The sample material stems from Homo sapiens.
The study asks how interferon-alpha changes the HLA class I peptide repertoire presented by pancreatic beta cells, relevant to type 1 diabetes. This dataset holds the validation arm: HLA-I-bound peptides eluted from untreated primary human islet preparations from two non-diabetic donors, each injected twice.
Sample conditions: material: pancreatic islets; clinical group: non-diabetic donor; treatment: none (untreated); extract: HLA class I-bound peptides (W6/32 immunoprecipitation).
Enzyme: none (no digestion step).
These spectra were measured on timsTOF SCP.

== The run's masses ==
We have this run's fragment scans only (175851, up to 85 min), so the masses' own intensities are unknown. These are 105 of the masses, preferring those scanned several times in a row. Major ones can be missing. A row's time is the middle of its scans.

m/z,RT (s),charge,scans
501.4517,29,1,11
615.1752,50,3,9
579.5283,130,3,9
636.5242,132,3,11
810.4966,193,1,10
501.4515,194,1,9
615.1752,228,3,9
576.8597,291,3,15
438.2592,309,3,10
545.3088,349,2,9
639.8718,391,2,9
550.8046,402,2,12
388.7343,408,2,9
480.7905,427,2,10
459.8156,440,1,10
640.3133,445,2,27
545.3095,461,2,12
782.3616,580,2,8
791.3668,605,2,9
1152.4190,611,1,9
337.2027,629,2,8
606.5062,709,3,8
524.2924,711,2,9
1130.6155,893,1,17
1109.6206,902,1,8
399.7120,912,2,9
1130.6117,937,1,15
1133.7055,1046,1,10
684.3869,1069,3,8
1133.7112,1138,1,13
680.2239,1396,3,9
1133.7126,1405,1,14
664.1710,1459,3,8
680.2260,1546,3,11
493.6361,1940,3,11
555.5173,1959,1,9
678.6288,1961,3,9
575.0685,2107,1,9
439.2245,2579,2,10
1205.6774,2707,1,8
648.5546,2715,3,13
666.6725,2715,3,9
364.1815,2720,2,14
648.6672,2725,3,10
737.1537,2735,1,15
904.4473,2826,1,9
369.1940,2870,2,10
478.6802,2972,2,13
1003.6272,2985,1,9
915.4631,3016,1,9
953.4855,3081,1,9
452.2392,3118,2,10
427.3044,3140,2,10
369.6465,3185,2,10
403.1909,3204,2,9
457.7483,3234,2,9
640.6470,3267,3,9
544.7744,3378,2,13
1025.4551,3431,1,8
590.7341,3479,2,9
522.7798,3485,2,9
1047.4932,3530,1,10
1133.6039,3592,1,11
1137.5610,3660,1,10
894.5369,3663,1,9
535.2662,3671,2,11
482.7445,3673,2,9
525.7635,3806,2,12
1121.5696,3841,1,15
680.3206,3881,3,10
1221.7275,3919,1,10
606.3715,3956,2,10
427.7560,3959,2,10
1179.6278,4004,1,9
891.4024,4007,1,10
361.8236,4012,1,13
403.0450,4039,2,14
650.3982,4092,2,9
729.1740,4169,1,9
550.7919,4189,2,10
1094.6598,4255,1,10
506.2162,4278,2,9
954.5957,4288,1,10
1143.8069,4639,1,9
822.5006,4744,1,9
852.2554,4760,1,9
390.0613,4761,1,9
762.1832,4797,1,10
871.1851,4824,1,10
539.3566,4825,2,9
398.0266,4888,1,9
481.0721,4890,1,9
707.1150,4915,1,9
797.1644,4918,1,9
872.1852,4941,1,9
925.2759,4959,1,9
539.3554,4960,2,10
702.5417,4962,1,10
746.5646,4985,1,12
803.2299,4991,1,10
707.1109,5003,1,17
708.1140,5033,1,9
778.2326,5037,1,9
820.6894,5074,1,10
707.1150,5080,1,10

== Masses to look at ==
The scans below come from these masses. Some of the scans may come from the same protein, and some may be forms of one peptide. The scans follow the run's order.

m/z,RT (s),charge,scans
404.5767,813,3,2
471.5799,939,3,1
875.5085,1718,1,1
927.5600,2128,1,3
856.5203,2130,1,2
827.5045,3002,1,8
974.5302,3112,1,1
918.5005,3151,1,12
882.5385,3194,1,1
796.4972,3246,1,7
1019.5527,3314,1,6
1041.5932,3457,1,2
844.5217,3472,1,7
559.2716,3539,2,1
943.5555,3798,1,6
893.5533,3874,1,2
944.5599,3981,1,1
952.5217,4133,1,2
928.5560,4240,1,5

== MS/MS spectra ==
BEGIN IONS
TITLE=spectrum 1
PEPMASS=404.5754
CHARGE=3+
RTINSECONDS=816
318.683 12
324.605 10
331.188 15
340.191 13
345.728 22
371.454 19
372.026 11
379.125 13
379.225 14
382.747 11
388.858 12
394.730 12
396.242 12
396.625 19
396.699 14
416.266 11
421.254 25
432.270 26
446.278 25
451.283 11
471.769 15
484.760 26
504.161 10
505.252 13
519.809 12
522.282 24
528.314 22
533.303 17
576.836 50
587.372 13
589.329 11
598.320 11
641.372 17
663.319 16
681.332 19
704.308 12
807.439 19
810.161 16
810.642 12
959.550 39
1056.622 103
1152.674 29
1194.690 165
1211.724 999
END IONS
Peak annotations: 421.254 y3 +VFR | 345.728 y5^2+ +RI | 471.769 y7^2+ +HD | 528.314 y8^2+ +L | 522.282 b4 | 396.242 b6^2+ +RI | 394.730 y6-NH3^2+ | 519.809 y8-NH3^2+ | 505.252 b4-NH3 | 331.188 b5-NH3^2+ | 1211.724 p
Peptide candidates: {"RLHDRIVFR": 0.90}
Source protein: Pyridoxine-5'-phosphate oxidase (PNPO, Q9NVS9)

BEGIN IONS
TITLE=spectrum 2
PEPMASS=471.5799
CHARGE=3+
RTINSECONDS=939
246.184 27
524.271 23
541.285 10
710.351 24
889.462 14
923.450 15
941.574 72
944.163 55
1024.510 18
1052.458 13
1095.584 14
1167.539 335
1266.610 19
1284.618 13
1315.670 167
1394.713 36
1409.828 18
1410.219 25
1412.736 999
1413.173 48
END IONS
Peak annotations: 246.184 y2 +VK | 524.271 y4 +YD | 710.351 y5 +W | 541.285 y8^2+ +KKD | 1315.670 y10 +FS | 889.462 b7 | 1167.539 b9 +YD | 1266.610 b10 +V | 1412.736 p
Peptide candidates: {"PFSKKDWYDVK": 0.99}
Source protein: Small ribosomal subunit protein eS1 (RPS3A, P61247)

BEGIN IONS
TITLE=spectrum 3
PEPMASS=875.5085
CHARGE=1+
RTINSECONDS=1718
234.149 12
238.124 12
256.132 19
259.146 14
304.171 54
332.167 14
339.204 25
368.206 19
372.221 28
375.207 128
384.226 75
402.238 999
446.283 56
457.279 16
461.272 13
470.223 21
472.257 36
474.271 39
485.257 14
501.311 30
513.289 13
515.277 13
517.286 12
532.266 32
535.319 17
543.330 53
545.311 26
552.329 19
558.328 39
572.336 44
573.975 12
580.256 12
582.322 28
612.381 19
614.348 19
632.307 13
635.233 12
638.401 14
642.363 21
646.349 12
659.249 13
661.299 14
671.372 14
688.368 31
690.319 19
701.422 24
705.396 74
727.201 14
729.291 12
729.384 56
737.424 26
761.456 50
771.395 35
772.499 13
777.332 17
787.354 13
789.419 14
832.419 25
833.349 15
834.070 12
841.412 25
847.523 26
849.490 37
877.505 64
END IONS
Peak annotations: 234.149 y2 +SK | 402.238 y4 +PA | 501.311 y5 +V | 558.328 y6 +G | 705.396 y7 +F | 375.207 b4 | 474.271 b5 +V | 642.363 b7 +PA | 729.384 b8 +S | 384.226 y4-H2O | 688.368 y7-NH3 | 446.283 a5 | 238.124 int(PAS-H2O) | 256.132 int(PAS) | 304.171 int(VFG)
Peptide candidates: {"AVFGVPASK": 0.99}
Source protein: AP2-associated protein kinase 1 (AAK1, Q2M2I8)

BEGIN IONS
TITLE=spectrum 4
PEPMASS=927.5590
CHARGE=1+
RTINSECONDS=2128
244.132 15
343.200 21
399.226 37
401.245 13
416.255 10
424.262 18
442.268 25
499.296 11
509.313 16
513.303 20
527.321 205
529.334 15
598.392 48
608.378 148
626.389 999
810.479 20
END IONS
Peak annotations: 401.245 y4 | 529.334 y5 +K | 399.226 b4 | 527.321 b5 +K | 626.389 b6 +V | 810.479 b8 +PS | 509.313 b5-H2O | 608.378 b6-H2O | 598.392 a6 | 244.132 int(DK) | 343.200 int(VDK) | 442.268 int(VDKV)
Peptide candidates: {"AIVDKVPSV": 0.99}
Source protein: Coatomer subunit gamma-1 (COPG1, Q9Y678)

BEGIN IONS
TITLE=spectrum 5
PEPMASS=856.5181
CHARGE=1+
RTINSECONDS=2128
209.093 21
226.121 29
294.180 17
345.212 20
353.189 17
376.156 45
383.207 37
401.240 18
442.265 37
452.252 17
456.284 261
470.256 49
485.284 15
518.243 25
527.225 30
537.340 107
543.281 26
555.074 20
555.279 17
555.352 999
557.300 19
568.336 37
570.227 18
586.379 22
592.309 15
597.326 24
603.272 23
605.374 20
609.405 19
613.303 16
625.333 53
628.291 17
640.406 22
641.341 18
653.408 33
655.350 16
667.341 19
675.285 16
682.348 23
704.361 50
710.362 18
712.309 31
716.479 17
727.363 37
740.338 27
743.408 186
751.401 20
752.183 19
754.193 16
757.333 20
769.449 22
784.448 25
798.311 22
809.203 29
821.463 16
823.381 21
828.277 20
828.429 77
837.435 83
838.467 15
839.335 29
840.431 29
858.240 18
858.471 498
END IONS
Relative to scan 4, the neutral mass is about 71.04 Da lighter. Shared peaks include that scan's y4. Moved by the same mass: that scan's b5 to 456.284 (b4 here), b6 to 555.352 (b5 here).
Peak annotations: 401.240 y4 | 743.408 y7 +VDK | 456.284 b4 | 555.352 b5 +V | 537.340 b5-H2O | 442.265 int(VDKV)
Peptide candidates: {"IVDKVPSV": 0.90}
Source protein: Coatomer subunit gamma-1 (COPG1, Q9Y678)

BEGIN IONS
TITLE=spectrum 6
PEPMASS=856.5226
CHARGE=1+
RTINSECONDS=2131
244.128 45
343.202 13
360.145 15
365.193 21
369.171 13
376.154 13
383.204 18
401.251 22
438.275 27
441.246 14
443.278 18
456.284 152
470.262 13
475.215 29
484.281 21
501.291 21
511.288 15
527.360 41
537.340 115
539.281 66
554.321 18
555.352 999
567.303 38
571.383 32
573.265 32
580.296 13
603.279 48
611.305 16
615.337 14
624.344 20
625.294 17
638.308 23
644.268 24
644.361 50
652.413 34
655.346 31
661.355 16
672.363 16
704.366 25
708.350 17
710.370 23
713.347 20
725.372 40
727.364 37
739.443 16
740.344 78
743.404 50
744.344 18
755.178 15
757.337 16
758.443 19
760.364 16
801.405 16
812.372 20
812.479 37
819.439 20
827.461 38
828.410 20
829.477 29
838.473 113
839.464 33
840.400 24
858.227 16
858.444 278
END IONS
The same precursor as scan 5 and at about the same time. The peaks in common include that scan's b4, b5 and y4.
Peak annotations: 401.251 y4 | 644.361 y6 +DK | 456.284 b4 | 555.352 b5 +V | 652.413 b6 +P | 739.443 b7 +S | 438.275 b4-H2O | 537.340 b5-H2O | 527.360 a5 | 839.464 p-NH3 | 244.128 int(DK) | 343.202 int(VDK)
Peptide candidates: {"IVDKVPSV": 0.99}
Source protein: Coatomer subunit gamma-1 (COPG1, Q9Y678)

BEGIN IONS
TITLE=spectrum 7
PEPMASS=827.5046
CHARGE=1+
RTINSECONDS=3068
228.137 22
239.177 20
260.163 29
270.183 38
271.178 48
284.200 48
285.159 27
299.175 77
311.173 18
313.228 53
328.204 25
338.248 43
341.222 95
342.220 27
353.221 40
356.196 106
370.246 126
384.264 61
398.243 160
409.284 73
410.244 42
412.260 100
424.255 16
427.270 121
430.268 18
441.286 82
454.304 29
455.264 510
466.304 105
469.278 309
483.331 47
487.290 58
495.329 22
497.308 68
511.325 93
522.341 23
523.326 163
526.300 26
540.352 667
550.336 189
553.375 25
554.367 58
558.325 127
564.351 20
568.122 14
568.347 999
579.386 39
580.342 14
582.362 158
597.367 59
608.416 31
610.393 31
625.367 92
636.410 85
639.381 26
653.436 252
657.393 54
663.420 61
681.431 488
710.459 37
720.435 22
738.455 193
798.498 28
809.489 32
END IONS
Peak annotations: 260.163 y3 +IGA | 430.268 y5 +GI | 487.290 y6 +G | 558.325 y7 +A | 657.393 y8 +V | 270.183 b3 +GLV | 341.222 b4 +A | 398.243 b5 +G | 455.264 b6 +G | 568.347 b7 +I | 681.431 b8 +I | 738.455 b9 +G | 550.336 b7-H2O | 663.420 b8-H2O | 720.435 b9-H2O | 313.228 a4 | 370.246 a5 | 427.270 a6 | 540.352 a7 | 653.436 a8 | 710.459 a9 | 809.489 p-H2O | 228.137 int(VAG) | 284.200 int(LVA) | 285.159 int(VAGG) | 299.175 int(AGGI) | 342.220 b4 13C
Peptide candidates: {"GLVAGGIIGA": 0.99}
Source protein: Complex I assembly factor TIMMDC1, mitochondrial (TIMMDC1, Q9NPL8)

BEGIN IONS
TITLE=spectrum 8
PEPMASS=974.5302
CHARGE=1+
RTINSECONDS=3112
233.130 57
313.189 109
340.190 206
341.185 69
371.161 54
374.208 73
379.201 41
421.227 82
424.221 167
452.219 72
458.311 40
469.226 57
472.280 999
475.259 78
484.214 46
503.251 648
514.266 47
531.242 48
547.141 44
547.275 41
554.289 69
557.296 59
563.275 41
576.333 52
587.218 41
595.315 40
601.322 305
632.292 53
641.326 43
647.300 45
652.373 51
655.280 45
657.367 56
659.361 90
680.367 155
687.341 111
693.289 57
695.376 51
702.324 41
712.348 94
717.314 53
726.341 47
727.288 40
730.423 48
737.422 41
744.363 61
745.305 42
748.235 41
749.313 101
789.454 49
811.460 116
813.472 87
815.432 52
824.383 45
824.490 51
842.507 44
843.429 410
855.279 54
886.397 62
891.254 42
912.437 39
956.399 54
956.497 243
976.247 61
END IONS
Peak annotations: 472.280 y5 | 601.322 y6 +E | 811.460 y8 +PI | 374.208 b3 +YPI | 503.251 b4 +E | 687.341 b6 +PS | 744.363 b7 +G | 843.429 b8 +V | 726.341 b7-H2O | 233.130 a2 | 475.259 a4 | 815.432 a8 | 956.497 p-H2O | 340.190 int(PIE) | 341.185 int(PSGV) | 371.161 int(EPSG)
Peptide candidates: {"YPIEPSGVL": 0.99}
Source protein: KH domain-containing RNA-binding protein QKI (QKI, Q96PU8)

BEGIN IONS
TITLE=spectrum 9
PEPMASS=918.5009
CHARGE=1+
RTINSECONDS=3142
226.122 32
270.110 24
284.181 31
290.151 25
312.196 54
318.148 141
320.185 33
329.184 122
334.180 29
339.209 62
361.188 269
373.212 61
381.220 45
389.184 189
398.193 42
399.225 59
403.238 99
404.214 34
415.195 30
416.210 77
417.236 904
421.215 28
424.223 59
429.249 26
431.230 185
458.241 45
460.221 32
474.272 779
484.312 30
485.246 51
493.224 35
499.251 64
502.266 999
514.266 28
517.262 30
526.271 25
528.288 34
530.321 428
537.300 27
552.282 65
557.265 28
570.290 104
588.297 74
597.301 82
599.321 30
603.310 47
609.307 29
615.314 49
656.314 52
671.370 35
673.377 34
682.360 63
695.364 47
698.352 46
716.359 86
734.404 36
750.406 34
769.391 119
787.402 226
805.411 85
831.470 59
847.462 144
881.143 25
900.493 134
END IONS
Peak annotations: 320.185 y3 +TSL | 417.236 y4 +P | 530.321 y5 +L | 750.406 y7 +GY | 847.462 y8 +P | 226.122 b3 +APG | 389.184 b4 +Y | 502.266 b5 +L | 599.321 b6 +P | 787.402 b8 +TS | 399.225 y4-H2O | 682.360 b7-H2O | 769.391 b8-H2O | 361.188 a4 | 474.272 a5 | 900.493 p-H2O | 312.196 int(LPT) | 318.148 int(PGY) | 334.180 int(GYL) | 431.230 int(PGYL) | 528.288 int(PGYLP)
Peptide candidates: {"APGYLPTSL": 0.99}
Source protein: Methylosome protein WDR77 (WDR77, Q9BQA1)

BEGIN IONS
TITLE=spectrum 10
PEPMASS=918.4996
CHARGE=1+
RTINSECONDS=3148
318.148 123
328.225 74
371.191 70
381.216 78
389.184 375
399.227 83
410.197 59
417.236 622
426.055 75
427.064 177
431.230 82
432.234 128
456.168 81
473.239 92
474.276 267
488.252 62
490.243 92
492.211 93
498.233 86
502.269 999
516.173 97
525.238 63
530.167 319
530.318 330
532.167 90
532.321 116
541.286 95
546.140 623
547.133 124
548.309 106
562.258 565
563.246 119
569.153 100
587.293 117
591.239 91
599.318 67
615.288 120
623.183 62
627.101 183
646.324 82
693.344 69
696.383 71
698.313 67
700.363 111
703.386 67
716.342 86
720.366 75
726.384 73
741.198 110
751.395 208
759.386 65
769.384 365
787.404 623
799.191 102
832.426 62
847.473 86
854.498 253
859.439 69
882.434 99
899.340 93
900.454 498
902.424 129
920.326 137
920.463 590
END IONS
The same precursor as scan 9 and at about the same time. The peaks in common include scan 9's b4, b5, b6, b8, y4, y5 and y8.
Peak annotations: 417.236 y4 | 530.318 y5 +L | 847.473 y8 +PGY | 389.184 b4 | 502.269 b5 +L | 599.318 b6 +P | 700.363 b7 +T | 787.404 b8 +S | 399.227 y4-H2O | 769.384 b8-H2O | 474.276 a5 | 318.148 int(PGY) | 431.230 int(PGYL)
Peptide candidates: {"APGYLPTSL": 0.99}
Source protein: Methylosome protein WDR77 (WDR77, Q9BQA1)

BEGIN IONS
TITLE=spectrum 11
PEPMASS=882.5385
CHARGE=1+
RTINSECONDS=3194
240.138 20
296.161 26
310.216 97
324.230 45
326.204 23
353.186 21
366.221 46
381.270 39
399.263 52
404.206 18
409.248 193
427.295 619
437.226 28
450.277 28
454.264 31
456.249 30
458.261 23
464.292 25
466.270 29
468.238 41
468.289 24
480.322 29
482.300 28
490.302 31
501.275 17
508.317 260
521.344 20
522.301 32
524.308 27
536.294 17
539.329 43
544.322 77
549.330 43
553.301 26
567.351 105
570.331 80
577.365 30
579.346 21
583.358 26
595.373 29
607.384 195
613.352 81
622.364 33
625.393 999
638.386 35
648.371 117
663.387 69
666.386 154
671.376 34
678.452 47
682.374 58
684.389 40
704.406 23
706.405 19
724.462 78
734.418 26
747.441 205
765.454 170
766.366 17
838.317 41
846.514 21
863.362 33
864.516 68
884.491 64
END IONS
Peak annotations: 427.295 y4 | 625.393 y6 +PT | 724.462 y7 +V | 456.249 b5 | 553.301 b6 +P | 666.386 b7 +L | 765.454 b8 +V | 607.384 y6-H2O | 648.371 b7-H2O | 747.441 b8-H2O | 638.386 a7 | 864.516 p-H2O | 296.161 int(PTP) | 310.216 int(PLV) | 409.248 int(PTPL) | 508.317 int(PTPLV)
Peptide candidates: {"GTVPTPLVV": 0.99}
Source protein: Cysteine desulfurase (NFS1, Q9Y697)

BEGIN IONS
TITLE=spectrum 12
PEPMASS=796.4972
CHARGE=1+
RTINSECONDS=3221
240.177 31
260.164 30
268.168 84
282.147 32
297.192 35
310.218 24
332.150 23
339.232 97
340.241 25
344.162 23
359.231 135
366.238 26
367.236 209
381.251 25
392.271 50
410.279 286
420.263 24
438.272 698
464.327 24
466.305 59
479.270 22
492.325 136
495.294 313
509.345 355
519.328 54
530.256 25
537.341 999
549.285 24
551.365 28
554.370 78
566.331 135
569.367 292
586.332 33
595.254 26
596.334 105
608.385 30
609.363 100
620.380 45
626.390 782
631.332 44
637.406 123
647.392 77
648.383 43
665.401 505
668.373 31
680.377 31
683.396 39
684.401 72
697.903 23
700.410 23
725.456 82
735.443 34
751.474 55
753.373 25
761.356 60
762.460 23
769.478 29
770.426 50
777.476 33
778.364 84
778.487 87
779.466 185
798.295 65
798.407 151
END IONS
Peak annotations: 260.164 y2 +QL | 359.231 y3 +V | 569.367 y5 +PI | 626.390 y6 +G | 725.456 y7 +V | 438.272 b5 | 537.341 b6 +V | 665.401 b7 +Q | 609.363 y6-NH3 | 420.263 b5-H2O | 519.328 b6-H2O | 647.392 b7-H2O | 410.279 a5 | 509.345 a6 | 637.406 a7 | 778.487 p-H2O | 779.466 p-NH3 | 268.168 int(GPI) | 310.218 int(PIV) | 367.236 int(VGPI)
Peptide candidates: {"AVGPIVQL": 0.99}
Source protein: KH domain-containing RNA-binding protein QKI (QKI, Q96PU8)

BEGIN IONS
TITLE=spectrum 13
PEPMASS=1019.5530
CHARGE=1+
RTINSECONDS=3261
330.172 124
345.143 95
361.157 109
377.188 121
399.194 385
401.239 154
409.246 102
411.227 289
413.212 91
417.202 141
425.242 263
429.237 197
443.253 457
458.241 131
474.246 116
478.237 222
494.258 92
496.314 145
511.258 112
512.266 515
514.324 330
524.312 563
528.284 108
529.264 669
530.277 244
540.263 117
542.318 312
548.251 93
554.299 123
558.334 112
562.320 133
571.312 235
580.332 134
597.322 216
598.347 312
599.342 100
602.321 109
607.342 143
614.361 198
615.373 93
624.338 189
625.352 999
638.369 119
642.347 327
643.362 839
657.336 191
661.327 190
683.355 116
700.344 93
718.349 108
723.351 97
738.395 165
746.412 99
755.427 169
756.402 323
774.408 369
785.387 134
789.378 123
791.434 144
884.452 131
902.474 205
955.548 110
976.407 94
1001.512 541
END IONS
Peak annotations: 377.188 y3 +MQV | 478.237 y4 +T | 443.253 b4 | 542.318 b5 +V | 643.362 b6 +T | 774.408 b7 +M | 902.474 b8 +Q | 661.327 y6-NH3 | 425.242 b4-H2O | 524.312 b5-H2O | 625.352 b6-H2O | 756.402 b7-H2O | 884.452 b8-H2O | 514.324 a5 | 615.373 a6 | 746.412 a7 | 330.172 int(LDT) | 361.157 int(TMQ) | 417.202 int(DTVT) | 429.237 int(LDTV)
Peptide candidates: {"LLDTVTMQV": 0.99}
Source protein: Coatomer subunit gamma-1 (COPG1, Q9Y678)

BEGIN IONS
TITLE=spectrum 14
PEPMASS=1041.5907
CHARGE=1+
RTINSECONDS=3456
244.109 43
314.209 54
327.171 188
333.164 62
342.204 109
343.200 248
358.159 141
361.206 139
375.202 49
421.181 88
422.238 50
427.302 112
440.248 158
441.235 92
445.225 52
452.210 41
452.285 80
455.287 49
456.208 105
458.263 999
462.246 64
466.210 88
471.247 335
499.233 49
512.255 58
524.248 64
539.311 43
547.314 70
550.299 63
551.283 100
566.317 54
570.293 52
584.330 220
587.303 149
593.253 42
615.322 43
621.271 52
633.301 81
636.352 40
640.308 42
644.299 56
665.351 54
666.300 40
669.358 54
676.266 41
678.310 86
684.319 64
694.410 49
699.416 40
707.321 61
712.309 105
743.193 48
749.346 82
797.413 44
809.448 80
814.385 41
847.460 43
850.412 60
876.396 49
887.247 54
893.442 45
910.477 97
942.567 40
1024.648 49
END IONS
Peak annotations: 361.206 y3 +QTL | 458.263 y4 +P | 587.303 y5 +E | 342.204 b3 +ILD | 455.287 b4 +I | 584.330 b5 +E | 809.448 b7 +PQ | 910.477 b8 +T | 343.200 y3-H2O | 440.248 y4-H2O | 441.235 y4-NH3 | 797.413 y7-H2O | 566.317 b5-H2O | 314.209 a3 | 327.171 int(PQT) | 358.159 int(DIE) | 456.208 int(EPQT) | 471.247 int(LDIE)
Peptide candidates: {"ILDIEPQTL": 0.99}
Source protein: 55 kDa erythrocyte membrane protein (MPP1, Q00013)

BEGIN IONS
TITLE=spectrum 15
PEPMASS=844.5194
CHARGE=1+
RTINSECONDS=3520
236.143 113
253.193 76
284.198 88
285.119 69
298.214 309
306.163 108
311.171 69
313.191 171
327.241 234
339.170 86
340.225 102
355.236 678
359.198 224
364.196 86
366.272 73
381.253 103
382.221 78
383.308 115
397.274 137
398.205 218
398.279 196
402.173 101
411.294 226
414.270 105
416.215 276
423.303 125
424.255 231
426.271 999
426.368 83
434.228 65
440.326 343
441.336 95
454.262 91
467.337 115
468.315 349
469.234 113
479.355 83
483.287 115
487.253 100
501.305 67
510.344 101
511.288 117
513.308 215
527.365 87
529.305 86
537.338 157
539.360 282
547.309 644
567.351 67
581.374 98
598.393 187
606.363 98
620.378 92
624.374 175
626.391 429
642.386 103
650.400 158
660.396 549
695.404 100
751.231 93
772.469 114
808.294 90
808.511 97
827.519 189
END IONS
Peak annotations: 306.163 y3 +SSL | 434.228 y5 +GA | 547.309 y6 +L | 660.396 y7 +L | 298.214 b3 +ALL | 411.294 b4 +L | 468.315 b5 +G | 539.360 b6 +A | 626.391 b7 +S | 359.198 y4-H2O | 416.215 y5-H2O | 529.305 y6-H2O | 642.386 y7-H2O | 695.404 b8-H2O | 383.308 a4 | 440.326 a5 | 598.393 a7 | 284.198 int(LLG) | 355.236 int(LLGA) | 441.336 a5 13C
Peptide candidates: {"ALLLGASSL": 0.99}
Source protein: Methylosome protein WDR77 (WDR77, Q9BQA1)

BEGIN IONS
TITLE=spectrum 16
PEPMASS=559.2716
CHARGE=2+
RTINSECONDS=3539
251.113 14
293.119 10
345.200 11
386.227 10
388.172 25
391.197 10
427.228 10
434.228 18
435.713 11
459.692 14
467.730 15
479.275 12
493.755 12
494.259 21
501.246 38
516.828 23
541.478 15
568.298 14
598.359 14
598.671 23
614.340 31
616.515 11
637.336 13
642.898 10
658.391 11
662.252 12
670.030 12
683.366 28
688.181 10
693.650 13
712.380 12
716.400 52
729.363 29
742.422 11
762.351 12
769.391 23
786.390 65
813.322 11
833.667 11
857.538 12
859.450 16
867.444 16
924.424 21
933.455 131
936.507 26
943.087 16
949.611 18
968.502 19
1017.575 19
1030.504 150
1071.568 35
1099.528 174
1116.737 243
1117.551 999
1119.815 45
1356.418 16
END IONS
Peak annotations: 251.113 y2 +TM | 388.172 y3 +H | 501.246 y4 +L | 614.340 y5 +L | 729.363 y6 +D | 786.390 y7 +G | 933.455 y8 +F | 1030.504 y9 +P | 867.444 b8 | 434.228 b8^2+ | 968.502 b9 +T | 712.380 b7-H2O | 1117.551 p
Peptide candidates: {"SPFGDLLHTM": 0.99}
Source protein: Glucose-induced degradation protein 8 homolog (GID8, Q9NWU2)

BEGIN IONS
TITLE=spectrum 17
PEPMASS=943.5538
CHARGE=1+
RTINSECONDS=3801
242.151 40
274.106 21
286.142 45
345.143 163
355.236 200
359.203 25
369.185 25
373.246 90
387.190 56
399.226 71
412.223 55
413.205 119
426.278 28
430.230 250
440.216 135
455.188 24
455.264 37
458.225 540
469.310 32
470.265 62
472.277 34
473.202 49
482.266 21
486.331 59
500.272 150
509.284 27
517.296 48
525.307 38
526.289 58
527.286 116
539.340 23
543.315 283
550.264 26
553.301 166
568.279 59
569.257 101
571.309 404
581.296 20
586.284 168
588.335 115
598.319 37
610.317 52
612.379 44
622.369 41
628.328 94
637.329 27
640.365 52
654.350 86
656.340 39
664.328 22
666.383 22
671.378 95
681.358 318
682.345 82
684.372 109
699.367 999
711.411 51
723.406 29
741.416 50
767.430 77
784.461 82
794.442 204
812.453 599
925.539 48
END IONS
Peak annotations: 373.246 y3 +QII | 486.331 y4 +I | 345.143 b4 | 458.225 b5 +I | 571.309 b6 +I | 699.367 b7 +Q | 812.453 b8 +I | 355.236 y3-H2O | 440.216 b5-H2O | 553.301 b6-H2O | 681.358 b7-H2O | 682.345 b7-NH3 | 794.442 b8-H2O | 430.230 a5 | 543.315 a6 | 671.378 a7 | 784.461 a8 | 925.539 p-H2O | 242.151 int(IQ) | 274.106 int(TGD) | 286.142 int(GDI) | 387.190 int(TGDI) | 399.226 int(GDII) | 470.265 int(DIIQ)
Peptide candidates: {"ATGDIIQII": 0.90, "LQESIQLL": 0.10}
The evidence is split between these peptides.
Source protein: 55 kDa erythrocyte membrane protein (MPP1, Q00013)

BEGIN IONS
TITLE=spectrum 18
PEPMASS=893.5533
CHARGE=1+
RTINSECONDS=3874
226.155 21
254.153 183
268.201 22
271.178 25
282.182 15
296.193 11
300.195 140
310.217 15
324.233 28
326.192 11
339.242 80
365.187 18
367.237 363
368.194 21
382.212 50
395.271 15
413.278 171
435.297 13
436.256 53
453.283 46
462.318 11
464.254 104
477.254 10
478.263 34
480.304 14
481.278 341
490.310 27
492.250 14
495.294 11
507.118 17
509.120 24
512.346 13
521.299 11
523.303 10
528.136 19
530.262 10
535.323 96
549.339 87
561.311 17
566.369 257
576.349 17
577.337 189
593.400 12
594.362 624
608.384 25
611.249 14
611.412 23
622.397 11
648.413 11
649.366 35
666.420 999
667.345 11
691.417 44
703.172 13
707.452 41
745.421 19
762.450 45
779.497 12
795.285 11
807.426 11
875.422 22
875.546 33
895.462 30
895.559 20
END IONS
Peak annotations: 300.195 y3 +PAL | 413.278 y4 +L | 512.346 y5 +V | 666.420 y7 +PG | 779.497 y8 +L | 382.212 b4 | 481.278 b5 +V | 594.362 b6 +L | 691.417 b7 +P | 762.450 b8 +A | 282.182 y3-H2O | 395.271 y4-H2O | 365.187 b4-NH3 | 464.254 b5-NH3 | 576.349 b6-H2O | 577.337 b6-NH3 | 745.421 b8-NH3 | 453.283 a5 | 566.369 a6 | 875.546 p-H2O | 254.153 int(PGV) | 310.217 int(VLP) | 367.237 int(LPGV) | 535.323 int(PGVLPA)
Peptide candidates: {"NLPGVLPAL": 0.99}
Source protein: Tetratricopeptide repeat protein 12 (TTC12, Q9H892)

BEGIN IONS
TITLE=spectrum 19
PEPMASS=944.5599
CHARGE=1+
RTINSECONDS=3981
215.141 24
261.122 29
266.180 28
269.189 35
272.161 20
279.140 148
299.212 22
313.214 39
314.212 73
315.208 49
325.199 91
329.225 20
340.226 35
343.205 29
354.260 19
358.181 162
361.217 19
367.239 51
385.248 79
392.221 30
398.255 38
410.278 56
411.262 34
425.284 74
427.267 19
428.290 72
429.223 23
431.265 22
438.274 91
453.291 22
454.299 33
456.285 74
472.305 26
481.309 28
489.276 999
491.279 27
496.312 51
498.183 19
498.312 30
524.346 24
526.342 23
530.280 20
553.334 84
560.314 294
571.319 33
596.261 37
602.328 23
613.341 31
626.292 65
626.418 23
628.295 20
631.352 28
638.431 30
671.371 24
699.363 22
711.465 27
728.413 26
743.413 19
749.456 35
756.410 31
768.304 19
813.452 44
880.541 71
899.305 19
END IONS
Peak annotations: 279.140 y2 +M[+15.9949]L | 392.221 y3 +I | 489.276 y4 +P | 560.314 y5 +A | 631.352 y6 +A | 314.212 b3 +SLL | 385.248 b4 +A | 456.285 b5 +A | 553.334 b6 +P | 813.452 b8 +IM[+15.9949] | 215.141 y2-CH4SO | 425.284 y4-CH4SO | 496.312 y5-CH4SO | 367.239 b4-H2O | 438.274 b5-H2O | 749.456 b8-CH4SO | 428.290 a5 | 358.181 int(PIM[+15.9949]) | 429.223 int(APIM[+15.9949])
Peptide candidates: {"SLLAAPIM[+15.9949]L": 0.80, "TVLAAPLLM[+15.9949]": 0.20}
The evidence is split between these peptides.
Source protein: Inositol-3-phosphate synthase 1 (ISYNA1, Q9NPH2), if the peptide is right

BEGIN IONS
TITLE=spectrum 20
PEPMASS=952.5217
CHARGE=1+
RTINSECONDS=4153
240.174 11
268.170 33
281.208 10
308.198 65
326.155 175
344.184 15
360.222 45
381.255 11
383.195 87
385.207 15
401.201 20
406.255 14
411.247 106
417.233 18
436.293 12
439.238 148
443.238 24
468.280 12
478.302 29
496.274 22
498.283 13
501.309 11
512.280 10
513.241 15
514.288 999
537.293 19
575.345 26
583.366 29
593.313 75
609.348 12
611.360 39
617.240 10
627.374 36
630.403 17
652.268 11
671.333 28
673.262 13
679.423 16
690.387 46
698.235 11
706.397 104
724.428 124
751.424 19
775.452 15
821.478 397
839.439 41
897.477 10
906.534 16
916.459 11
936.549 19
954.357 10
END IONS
Peak annotations: 417.233 y4 | 514.288 y5 +P | 627.374 y6 +L | 724.428 y7 +P | 821.478 y8 +P | 326.155 b3 +MPP | 439.238 b4 +L | 593.313 b6 +PG | 706.397 b7 +L | 496.274 y5-H2O | 411.247 a4 | 268.170 int(LPG) | 308.198 int(PPL) | 381.255 int(LPGL) | 383.195 int(PGLD) | 478.302 int(PLPGL)
Peptide candidates: {"MPPLPGLDL": 0.99}
Source protein: DNA-binding protein RFX5 (RFX5, P48382)

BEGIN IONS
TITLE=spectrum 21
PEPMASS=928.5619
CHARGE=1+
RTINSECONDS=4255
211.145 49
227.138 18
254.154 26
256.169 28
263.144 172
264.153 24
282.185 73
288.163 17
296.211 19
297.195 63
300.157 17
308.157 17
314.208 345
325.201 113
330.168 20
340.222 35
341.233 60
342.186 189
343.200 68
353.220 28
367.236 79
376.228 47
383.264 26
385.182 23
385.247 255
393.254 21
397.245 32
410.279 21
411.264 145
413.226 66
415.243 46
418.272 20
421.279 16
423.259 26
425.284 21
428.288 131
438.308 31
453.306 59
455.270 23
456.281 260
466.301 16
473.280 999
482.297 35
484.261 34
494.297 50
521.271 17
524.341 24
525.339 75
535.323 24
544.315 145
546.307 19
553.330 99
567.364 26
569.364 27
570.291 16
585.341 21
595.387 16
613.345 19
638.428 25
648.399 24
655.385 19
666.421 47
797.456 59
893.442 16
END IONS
Peak annotations: 263.144 y2 +ML | 376.228 y3 +I | 473.280 y4 +P | 544.315 y5 +A | 314.208 b3 +SLL | 385.247 b4 +A | 456.281 b5 +A | 553.330 b6 +P | 666.421 b7 +I | 797.456 b8 +M | 455.270 y4-H2O | 367.236 b4-H2O | 535.323 b6-H2O | 648.399 b7-H2O | 428.288 a5 | 525.339 a6 | 638.428 a7 | 211.145 int(PI) | 256.169 int(LAA) | 282.185 int(API) | 342.186 int(PIM) | 353.220 int(LAAP) | 413.226 int(APIM)
Peptide candidates: {"SLLAAPIML": 0.80, "TVLAAPLLM": 0.20}
The evidence is split between these peptides.
Source protein: Inositol-3-phosphate synthase 1 (ISYNA1, Q9NPH2), if the peptide is right

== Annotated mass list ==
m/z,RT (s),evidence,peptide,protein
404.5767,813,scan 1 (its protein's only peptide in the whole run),RLHDRIVFR,PNPO (rests on one peptide)
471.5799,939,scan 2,PFSKKDWYDVK,RPS3A
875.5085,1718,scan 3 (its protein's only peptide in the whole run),AVFGVPASK,AAK1 (rests on one peptide)
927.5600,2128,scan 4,AIVDKVPSV,COPG1
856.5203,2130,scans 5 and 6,IVDKVPSV,COPG1
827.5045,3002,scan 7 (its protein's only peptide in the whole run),GLVAGGIIGA,TIMMDC1 (rests on one peptide)
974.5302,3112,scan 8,YPIEPSGVL,QKI
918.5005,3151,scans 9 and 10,APGYLPTSL,WDR77
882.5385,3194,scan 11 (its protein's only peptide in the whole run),GTVPTPLVV,NFS1 (rests on one peptide)
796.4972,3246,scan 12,AVGPIVQL,QKI
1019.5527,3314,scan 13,LLDTVTMQV,COPG1
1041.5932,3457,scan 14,ILDIEPQTL,MPP1
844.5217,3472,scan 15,ALLLGASSL,WDR77
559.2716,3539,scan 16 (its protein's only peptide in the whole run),SPFGDLLHTM,GID8 (rests on one peptide)
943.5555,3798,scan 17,ATGDIIQII,MPP1
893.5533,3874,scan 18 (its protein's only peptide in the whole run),NLPGVLPAL,TTC12 (rests on one peptide)
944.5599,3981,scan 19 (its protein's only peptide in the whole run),SLLAAPIM[+15.9949]L (uncertain),"ISYNA1, if the peptide is right (rests on one peptide)"
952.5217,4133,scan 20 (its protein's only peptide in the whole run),MPPLPGLDL,RFX5 (rests on one peptide)
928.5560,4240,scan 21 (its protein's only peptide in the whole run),SLLAAPIML (uncertain),"ISYNA1, if the peptide is right (rests on one peptide)"

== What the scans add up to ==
- Scans 4, 5, 6 and 13: 3 peptides of Coatomer subunit gamma-1 (COPG1, Q9Y678). These scans cover residues 147-155 and 848-856 of its 874 residues.
- Scans 8 and 12: 2 peptides of KH domain-containing RNA-binding protein QKI (QKI, Q96PU8). These scans cover residues 75-82 and 303-311 of its 341 residues.
- Scans 9, 10 and 15: 2 peptides of Methylosome protein WDR77 (WDR77, Q9BQA1). These scans cover residues 41-49 and 210-218 of its 342 residues.
- Scans 14 and 17: 2 peptides of 55 kDa erythrocyte membrane protein (MPP1, Q00013). These scans cover residues 187-195 and 377-385 of its 466 residues.